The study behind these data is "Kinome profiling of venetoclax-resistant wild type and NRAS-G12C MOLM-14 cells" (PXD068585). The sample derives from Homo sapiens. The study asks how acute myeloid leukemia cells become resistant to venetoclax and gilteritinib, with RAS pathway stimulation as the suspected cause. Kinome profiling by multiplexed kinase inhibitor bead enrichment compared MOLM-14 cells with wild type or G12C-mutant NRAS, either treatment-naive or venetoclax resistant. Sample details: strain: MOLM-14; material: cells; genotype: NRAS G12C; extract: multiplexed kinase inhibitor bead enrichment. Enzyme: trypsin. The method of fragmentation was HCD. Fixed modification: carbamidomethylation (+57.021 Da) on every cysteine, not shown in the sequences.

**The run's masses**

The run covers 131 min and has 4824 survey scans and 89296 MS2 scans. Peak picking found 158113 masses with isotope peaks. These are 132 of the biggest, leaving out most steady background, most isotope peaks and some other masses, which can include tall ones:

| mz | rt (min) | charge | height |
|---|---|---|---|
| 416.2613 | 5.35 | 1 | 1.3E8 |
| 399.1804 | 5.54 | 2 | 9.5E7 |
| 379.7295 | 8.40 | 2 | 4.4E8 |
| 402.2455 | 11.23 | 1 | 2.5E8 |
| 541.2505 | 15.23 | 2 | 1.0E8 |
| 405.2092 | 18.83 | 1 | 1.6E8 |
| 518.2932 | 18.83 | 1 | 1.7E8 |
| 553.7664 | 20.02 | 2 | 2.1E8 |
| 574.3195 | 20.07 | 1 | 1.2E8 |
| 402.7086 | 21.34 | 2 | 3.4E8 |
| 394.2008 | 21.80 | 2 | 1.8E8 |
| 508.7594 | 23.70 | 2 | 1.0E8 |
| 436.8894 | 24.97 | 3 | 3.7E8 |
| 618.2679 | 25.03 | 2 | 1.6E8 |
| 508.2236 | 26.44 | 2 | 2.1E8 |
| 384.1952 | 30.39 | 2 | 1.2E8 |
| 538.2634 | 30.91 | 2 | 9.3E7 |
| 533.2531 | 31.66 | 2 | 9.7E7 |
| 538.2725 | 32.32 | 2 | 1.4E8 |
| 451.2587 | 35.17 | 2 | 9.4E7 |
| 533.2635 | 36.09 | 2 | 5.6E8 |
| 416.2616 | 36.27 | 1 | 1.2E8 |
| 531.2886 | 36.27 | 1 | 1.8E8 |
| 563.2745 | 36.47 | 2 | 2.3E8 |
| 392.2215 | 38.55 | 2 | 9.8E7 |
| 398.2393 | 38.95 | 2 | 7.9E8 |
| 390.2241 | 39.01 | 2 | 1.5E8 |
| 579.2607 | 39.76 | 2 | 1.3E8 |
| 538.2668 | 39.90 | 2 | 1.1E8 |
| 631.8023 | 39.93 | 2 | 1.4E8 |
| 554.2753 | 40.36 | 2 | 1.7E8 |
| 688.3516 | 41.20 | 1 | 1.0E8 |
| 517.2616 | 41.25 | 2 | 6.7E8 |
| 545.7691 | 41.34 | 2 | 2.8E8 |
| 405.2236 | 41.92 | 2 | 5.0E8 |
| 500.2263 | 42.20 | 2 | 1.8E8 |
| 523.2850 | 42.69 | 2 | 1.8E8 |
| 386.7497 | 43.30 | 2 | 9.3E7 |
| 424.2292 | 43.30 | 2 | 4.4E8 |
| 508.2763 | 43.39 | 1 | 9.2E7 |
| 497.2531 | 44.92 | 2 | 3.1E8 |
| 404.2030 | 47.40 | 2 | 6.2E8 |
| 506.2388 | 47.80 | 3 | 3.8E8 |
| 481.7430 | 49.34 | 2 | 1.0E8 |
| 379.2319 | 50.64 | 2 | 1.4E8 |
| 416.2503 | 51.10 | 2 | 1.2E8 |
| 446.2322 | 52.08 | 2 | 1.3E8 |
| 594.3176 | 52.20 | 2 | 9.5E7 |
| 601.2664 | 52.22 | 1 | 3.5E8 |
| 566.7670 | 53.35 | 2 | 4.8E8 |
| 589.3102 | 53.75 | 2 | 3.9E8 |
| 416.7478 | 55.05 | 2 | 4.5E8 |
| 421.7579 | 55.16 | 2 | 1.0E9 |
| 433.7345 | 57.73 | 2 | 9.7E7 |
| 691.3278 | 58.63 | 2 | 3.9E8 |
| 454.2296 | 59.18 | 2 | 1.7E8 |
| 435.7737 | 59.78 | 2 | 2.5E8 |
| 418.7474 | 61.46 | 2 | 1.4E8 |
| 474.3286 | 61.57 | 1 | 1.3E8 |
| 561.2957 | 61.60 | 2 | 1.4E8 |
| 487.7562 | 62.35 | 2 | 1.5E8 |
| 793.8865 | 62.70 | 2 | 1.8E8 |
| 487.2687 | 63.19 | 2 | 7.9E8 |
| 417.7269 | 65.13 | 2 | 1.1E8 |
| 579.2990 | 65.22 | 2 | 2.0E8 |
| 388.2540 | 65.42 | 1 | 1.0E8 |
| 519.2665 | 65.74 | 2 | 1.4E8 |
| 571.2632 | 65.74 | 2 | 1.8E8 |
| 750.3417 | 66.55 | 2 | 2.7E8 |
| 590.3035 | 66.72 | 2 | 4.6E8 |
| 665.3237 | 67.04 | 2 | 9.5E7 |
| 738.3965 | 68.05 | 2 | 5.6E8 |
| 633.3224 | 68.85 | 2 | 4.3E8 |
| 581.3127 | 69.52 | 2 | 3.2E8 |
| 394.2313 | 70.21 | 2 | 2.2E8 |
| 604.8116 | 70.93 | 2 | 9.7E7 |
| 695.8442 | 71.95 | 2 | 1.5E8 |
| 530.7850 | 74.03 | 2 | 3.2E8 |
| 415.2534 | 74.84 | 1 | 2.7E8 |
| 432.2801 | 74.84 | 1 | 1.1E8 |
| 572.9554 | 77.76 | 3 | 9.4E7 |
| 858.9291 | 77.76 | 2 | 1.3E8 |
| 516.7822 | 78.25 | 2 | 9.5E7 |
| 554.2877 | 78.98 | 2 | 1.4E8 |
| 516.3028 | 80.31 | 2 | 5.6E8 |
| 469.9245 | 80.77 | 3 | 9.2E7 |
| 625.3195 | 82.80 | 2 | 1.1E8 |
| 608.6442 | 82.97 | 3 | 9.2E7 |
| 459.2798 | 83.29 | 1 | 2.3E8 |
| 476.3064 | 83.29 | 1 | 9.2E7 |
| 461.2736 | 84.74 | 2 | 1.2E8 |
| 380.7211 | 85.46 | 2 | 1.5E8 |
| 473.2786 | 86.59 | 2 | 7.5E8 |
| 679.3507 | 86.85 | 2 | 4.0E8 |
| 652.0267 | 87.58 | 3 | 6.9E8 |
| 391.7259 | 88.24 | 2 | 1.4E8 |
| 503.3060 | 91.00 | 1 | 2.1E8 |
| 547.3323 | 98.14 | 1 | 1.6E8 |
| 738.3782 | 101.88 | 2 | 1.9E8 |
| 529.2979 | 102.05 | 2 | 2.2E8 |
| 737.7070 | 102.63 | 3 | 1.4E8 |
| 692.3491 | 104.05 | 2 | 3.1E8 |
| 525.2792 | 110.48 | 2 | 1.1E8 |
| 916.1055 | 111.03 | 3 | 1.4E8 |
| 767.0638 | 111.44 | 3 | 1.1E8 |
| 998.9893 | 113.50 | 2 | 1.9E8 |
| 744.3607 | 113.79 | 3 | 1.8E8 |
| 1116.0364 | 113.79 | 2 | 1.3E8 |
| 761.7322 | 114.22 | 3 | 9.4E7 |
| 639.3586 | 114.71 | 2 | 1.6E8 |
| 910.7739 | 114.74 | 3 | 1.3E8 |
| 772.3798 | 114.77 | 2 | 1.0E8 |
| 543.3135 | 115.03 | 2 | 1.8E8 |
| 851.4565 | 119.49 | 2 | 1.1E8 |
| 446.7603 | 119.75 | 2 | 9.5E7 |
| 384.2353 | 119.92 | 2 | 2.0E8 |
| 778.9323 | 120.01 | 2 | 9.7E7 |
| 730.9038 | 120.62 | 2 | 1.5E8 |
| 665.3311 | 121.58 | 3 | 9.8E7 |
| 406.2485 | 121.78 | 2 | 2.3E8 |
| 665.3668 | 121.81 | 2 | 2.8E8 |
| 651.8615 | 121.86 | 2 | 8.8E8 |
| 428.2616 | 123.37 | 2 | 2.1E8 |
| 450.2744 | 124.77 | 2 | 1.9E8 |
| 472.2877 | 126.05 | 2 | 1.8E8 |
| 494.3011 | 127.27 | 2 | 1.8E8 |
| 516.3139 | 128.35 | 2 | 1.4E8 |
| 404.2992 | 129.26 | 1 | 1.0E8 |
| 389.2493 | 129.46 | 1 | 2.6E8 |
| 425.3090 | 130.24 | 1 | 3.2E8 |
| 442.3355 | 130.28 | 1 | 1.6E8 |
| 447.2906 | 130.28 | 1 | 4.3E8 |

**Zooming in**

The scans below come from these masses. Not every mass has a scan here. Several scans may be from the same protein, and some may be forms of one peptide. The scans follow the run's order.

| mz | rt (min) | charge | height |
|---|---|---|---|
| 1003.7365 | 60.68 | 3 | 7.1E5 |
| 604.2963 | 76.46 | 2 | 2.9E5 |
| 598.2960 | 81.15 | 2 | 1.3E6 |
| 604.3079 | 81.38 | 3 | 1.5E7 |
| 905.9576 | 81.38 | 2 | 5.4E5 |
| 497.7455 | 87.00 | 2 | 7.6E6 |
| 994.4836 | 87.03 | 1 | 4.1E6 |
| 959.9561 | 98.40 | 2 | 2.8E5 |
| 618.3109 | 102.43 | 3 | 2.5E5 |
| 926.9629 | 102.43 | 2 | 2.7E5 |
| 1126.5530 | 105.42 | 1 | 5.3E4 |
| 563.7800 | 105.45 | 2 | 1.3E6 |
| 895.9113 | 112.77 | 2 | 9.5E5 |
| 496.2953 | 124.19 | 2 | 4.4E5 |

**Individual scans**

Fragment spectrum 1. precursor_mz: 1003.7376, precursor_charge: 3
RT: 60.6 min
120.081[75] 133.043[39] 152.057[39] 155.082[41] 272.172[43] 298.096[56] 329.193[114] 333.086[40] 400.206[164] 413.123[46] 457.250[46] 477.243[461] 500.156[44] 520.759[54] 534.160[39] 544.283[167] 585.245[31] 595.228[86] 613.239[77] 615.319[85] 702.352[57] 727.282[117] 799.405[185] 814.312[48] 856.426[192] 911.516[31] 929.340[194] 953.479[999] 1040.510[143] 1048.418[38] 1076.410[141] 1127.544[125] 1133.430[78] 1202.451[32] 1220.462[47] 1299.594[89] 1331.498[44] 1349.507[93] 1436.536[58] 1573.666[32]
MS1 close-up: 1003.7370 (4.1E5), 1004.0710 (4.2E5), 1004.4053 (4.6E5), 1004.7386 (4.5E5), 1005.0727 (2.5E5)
Matched peaks:
mz,ion
272.172,y2
329.193,y3
457.250,y4
544.283,y5
615.319,y6
702.352,y7
799.405,y8
400.206,y8²⁺
856.426,y9
953.479,y10
477.243,y10²⁺
1040.510,y11
520.759,y11²⁺
1127.544,y12
1299.594,y14
1573.666,y17
298.096,b2
413.123,b3
500.156,b4
613.239,b5
727.282,b6
814.312,b7
929.340,b8
1076.410,b9
1133.430,b10
1220.462,b11
1349.507,b12
1436.536,b13
595.228,b5-H2O
1202.451,b11-H2O
1331.498,b12-H2O
585.245,a5
1048.418,a9
155.082,int(PG)
333.086,int(CGD)
120.081,imm. F
133.043,imm. C(cam)
Top candidate: HCDSINSDFGSESGGCGDSSPGPSASQGPR, 99%
Protein: Serine/threonine-protein kinase Nek9 (NEK9, Q8TD19)

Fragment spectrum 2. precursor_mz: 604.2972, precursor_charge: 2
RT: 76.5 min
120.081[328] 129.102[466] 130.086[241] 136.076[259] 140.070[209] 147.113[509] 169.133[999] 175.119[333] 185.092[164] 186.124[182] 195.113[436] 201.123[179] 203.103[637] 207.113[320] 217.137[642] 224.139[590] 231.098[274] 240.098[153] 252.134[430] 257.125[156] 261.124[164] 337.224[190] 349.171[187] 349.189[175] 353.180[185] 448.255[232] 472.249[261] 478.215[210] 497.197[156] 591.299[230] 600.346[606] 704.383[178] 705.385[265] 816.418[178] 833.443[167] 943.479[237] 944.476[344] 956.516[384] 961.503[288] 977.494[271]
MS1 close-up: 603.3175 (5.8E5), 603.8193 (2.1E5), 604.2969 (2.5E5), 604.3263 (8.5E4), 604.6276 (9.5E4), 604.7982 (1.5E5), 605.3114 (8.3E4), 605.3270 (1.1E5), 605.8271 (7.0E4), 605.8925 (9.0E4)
Matched peaks:
mz,ion
147.113,y1
349.189,y2
448.255,y3
977.494,y8
231.098,b2
129.102,y1-H2O
130.086,y1-NH3
203.103,a2
Top candidate: TEDDSLVVW(ox)K, 40%
Protein: Serine/threonine-protein kinase Nek9 (NEK9, Q8TD19), if the peptide is right

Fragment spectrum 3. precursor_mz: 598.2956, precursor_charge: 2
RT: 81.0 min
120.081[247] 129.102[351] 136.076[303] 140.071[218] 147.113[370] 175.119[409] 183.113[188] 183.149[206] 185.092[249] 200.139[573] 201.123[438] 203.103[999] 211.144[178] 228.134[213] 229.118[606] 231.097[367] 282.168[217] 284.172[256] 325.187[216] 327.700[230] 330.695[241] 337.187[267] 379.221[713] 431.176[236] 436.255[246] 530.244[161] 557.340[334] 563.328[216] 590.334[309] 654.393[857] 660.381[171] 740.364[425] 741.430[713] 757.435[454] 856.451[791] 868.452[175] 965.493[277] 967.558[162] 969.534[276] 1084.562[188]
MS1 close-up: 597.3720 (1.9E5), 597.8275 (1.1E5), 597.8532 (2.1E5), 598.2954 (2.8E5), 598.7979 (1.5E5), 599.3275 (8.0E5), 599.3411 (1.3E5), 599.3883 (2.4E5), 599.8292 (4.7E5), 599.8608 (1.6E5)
Matched peaks:
mz,ion
147.113,y1
337.187,y2
436.255,y3
965.493,y8
231.097,b2
129.102,y1-H2O
203.103,a2
Top candidate: TEDDSLVVW(kyn)K, 40%
Protein: Serine/threonine-protein kinase Nek9 (NEK9, Q8TD19), if the peptide is right

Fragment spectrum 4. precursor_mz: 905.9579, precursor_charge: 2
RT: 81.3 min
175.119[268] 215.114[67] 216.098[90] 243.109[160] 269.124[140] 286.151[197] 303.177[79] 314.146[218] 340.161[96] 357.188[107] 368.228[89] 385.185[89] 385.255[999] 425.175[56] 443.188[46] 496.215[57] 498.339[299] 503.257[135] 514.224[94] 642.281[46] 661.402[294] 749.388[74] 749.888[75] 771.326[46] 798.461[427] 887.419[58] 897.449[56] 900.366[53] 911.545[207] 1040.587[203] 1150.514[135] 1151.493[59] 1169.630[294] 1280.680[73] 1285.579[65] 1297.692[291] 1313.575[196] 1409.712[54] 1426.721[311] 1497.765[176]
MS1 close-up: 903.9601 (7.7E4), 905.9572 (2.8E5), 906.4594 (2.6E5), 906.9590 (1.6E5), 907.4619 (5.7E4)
Matched peaks:
mz,ion
175.119,y1
385.255,y3
498.339,y4
661.402,y5
798.461,y6
911.545,y7
1040.587,y8
1169.630,y9
1297.692,y10
1426.721,y11
1497.765,y12
749.388,y12²⁺
243.109,b4
314.146,b5
385.185,b6
514.224,b7
642.281,b8
771.326,b9
900.366,b10
1150.514,b12
1313.575,b13
368.228,y3-NH3
1409.712,y11-NH3
496.215,b7-H2O
215.114,a4
286.151,a5
357.188,a6
1285.579,a13
897.449,precursor-NH3²⁺
749.888,y12²⁺ isotope
Top candidate: AGGGAAEQEELHYIPIR, 99%
Protein: Serine/threonine-protein kinase Nek9 (NEK9, Q8TD19)

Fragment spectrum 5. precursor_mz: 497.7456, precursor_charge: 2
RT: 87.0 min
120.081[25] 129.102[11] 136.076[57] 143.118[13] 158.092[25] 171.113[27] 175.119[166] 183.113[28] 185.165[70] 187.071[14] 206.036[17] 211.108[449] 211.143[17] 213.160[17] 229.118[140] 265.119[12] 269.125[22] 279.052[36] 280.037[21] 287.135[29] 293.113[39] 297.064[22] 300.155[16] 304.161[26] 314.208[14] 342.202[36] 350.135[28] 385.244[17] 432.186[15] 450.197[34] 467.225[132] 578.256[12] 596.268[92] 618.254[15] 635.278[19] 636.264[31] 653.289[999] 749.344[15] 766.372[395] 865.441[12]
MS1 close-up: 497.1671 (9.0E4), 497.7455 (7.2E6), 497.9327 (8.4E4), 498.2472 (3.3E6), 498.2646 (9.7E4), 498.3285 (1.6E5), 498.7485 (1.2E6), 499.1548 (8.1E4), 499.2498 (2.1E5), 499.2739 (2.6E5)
Matched peaks:
mz,ion
175.119,y1
304.161,y2
467.225,y3
596.268,y4
653.289,y5
766.372,y6
865.441,y7
229.118,b2
342.202,b3
158.092,y1-NH3
287.135,y2-NH3
450.197,y3-NH3
578.256,y4-H2O
635.278,y5-H2O
636.264,y5-NH3
749.344,y6-NH3
211.108,b2-H2O
314.208,a3
143.118,int(LG-CO)
171.113,int(LG)
185.165,int(VL-CO)
187.071,int(GE)
213.160,int(VL)
265.119,int(EY-CO)
293.113,int(EY)
300.155,int(LGE)
350.135,int(GEY)
136.076,imm. Y
Top candidate: (ac)-SVLGEYER, 99%
Protein: Serine/threonine-protein kinase Nek9 (NEK9, Q8TD19)

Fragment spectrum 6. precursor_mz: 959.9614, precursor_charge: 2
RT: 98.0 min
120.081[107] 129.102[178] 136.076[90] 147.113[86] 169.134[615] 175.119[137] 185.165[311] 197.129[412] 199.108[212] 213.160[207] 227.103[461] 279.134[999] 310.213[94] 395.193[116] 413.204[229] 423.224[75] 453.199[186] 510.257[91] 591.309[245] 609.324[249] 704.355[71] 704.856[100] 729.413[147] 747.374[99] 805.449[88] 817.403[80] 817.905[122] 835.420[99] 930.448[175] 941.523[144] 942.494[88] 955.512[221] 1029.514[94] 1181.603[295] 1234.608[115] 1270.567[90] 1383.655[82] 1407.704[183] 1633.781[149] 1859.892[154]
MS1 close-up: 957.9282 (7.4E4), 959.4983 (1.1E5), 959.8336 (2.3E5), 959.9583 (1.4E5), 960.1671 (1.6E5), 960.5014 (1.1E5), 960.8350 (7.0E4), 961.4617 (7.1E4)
Matched peaks:
mz,ion
279.134,y2
1270.567,b11
1383.655,b12
136.076,imm. Y
Top candidate: KLNSEYSM(ox)AETLVGTPY, 60%
Protein: Serine/threonine-protein kinase Nek9 (NEK9, Q8TD19), if the peptide is right

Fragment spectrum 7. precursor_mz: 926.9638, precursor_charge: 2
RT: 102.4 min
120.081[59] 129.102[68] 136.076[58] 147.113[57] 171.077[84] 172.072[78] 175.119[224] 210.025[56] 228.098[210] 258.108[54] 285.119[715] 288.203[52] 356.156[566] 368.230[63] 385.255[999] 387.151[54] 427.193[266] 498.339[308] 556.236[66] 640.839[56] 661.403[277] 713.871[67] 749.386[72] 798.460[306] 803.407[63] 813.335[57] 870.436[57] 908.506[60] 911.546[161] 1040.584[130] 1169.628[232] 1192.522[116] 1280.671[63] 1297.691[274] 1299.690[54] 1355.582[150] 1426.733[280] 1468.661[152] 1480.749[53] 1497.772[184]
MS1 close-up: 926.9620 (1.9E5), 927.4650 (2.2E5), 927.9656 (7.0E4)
Compared with scan 4, this peptide measures about 42.01 Da heavier. The peaks in common include scan 4's y6, y7, y8, y9, y10, y11, y12 and y12²⁺. Moved by the same mass: that scan's b4 to 285.119, b5 to 356.156, b6 to 427.193, b7 to 556.236, b9 to 813.335.
Matched peaks:
mz,ion
175.119,y1
288.203,y2
385.255,y3
498.339,y4
661.403,y5
798.460,y6
911.546,y7
1040.584,y8
1169.628,y9
1297.691,y10
1426.733,y11
713.871,y11²⁺
1497.772,y12
749.386,y12²⁺
870.436,y16²⁺
171.077,b2
228.098,b3
285.119,b4
356.156,b5
427.193,b6
556.236,b7
813.335,b9
1192.522,b12
1355.582,b13
1468.661,b14
368.230,y3-NH3
1280.671,y10-NH3
640.839,y10-NH3²⁺
1480.749,y12-NH3
172.072,int(GGG)
258.108,int(EQ)
387.151,int(EQE)
136.076,imm. Y
Top candidate: (ac)-AGGGAAEQEELHYIPIR, 90%
Protein: Serine/threonine-protein kinase Nek9 (NEK9, Q8TD19)

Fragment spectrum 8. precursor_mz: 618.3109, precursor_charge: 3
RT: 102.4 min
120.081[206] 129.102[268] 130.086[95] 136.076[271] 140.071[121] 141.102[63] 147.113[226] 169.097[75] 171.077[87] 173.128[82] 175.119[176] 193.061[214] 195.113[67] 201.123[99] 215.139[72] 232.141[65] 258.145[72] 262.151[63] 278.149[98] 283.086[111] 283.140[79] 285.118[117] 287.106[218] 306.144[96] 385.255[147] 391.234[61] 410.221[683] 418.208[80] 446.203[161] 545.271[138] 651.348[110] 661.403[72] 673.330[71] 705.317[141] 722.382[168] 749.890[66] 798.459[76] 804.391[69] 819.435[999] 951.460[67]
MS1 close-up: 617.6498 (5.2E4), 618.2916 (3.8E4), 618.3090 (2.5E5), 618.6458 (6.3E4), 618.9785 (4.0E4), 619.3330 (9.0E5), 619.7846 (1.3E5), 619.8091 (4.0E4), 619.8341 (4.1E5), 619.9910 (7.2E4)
Matched peaks:
mz,ion
175.119,y1
385.255,y3
661.403,y5
798.459,y6
171.077,b2
285.118,b4
136.076,imm. Y
Top candidate: (ac)-AGGGAAEQEELHYIPIR, 35%
Protein: Serine/threonine-protein kinase Nek9 (NEK9, Q8TD19), if the peptide is right

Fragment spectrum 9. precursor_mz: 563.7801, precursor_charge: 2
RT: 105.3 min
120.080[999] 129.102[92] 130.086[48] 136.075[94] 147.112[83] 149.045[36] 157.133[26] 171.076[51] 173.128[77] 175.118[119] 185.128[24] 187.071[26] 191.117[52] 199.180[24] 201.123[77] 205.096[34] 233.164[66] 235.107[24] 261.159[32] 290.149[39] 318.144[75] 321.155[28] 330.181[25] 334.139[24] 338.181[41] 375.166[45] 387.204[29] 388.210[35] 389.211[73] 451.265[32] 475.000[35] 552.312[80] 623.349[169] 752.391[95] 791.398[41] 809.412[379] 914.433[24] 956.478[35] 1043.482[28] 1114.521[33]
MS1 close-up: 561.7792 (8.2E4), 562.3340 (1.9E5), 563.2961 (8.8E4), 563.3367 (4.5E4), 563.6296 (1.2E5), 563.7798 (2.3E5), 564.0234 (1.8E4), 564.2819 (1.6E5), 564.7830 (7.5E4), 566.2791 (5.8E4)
Matched peaks:
mz,ion
175.118,y1
338.181,y2
451.265,y3
552.312,y4
623.349,y5
752.391,y6
809.412,y7
956.478,y8
171.076,b2
318.144,b3
375.166,b4
321.155,y2-NH3
791.398,y7-H2O
290.149,a3
187.071,int(GE)
205.096,int(FG)
334.139,int(FGE)
120.080,imm. F
136.075,imm. Y
Top candidate: (ac)-GAFGEATLYR, 85%
Protein: Serine/threonine-protein kinase Nek9 (NEK9, Q8TD19)

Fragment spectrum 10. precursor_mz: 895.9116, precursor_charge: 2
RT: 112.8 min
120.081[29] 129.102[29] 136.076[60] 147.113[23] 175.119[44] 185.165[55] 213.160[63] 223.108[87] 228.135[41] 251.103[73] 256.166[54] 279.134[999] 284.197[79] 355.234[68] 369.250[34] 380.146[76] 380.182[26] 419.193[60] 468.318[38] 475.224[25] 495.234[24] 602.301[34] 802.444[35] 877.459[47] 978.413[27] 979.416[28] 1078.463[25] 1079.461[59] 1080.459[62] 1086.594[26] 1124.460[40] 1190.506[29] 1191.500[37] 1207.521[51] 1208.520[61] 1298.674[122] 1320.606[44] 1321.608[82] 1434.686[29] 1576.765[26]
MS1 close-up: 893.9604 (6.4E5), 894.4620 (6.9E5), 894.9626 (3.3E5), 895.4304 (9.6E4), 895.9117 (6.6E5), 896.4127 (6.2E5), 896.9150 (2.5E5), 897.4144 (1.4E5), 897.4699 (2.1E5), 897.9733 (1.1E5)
Matched peaks:
mz,ion
279.134,y2
380.182,y3
228.135,b2
419.193,y4-H2O
1078.463,b10-CH4SO
1124.460,b10-H2O
185.165,int(LV-CO)
213.160,int(LV)
223.108,int(YS-CO)
251.103,int(YS)
380.146,int(SEY)
136.076,imm. Y
Top candidate: LNSEYSM(ox)AETLVGTPY, 60%
Protein: Serine/threonine-protein kinase Nek9 (NEK9, Q8TD19), if the peptide is right

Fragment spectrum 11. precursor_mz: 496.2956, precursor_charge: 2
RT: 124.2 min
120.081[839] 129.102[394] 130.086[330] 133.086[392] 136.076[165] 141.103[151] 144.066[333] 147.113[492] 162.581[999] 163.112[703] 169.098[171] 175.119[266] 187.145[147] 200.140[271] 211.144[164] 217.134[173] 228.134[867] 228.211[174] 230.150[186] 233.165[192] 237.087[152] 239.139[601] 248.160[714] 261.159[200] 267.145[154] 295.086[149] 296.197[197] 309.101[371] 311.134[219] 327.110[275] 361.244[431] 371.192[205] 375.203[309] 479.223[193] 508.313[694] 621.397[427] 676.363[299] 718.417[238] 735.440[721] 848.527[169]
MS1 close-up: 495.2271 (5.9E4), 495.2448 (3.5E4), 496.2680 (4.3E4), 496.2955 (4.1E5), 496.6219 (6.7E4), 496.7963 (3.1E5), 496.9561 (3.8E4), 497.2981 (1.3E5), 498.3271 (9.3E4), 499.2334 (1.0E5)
Matched peaks:
mz,ion
147.113,y1
248.160,y2
361.244,y3
508.313,y4
621.397,y5
735.440,y6
848.527,y7
144.066,b1
371.192,b3
129.102,y1-H2O
130.086,y1-NH3
230.150,y2-H2O
718.417,y6-NH3
239.139,b2-H2O
200.140,int(LN-CO)
228.134,int(LN)
233.165,int(IF-CO)
261.159,int(IF)
375.203,int(NIF)
120.081,imm. F
Top candidate: (ac)-TLNIFLTK, 90%
Protein: Serine/threonine-protein kinase Nek9 (NEK9, Q8TD19)

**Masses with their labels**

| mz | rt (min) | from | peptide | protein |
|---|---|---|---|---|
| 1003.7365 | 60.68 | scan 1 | HCDSINSDFGSESGGCGDSSPGPSASQGPR | NEK9 |
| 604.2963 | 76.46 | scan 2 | TEDDSLVVW(ox)K (only a guess) | NEK9, if the peptide is right |
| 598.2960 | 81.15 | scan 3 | TEDDSLVVW(kyn)K (only a guess) | NEK9, if the peptide is right |
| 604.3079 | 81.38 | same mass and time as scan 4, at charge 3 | AGGGAAEQEELHYIPIR | NEK9 |
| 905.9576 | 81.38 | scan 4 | AGGGAAEQEELHYIPIR | NEK9 |
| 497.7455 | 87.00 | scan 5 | (ac)-SVLGEYER | NEK9 |
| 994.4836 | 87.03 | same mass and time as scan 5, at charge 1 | (ac)-SVLGEYER | NEK9 |
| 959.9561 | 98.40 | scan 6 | KLNSEYSM(ox)AETLVGTPY (uncertain) | NEK9, if the peptide is right |
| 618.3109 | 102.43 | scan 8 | (ac)-AGGGAAEQEELHYIPIR (only a guess) | NEK9, if the peptide is right |
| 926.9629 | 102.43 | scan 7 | (ac)-AGGGAAEQEELHYIPIR | NEK9 |
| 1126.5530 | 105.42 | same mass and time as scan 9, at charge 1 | (ac)-GAFGEATLYR | NEK9 |
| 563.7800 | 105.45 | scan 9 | (ac)-GAFGEATLYR | NEK9 |
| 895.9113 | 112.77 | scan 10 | LNSEYSM(ox)AETLVGTPY (uncertain) | NEK9, if the peptide is right |
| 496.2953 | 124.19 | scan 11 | (ac)-TLNIFLTK | NEK9 |

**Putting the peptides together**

- Scans 1, 4, 5, 7, 9 and 11: 5 peptides of Serine/threonine-protein kinase Nek9 (NEK9, Q8TD19). These scans cover residues 2-56, 61-70 and 179-186 of its 979 residues. Scans 2, 3, 6, 8 and 10 may belong here too.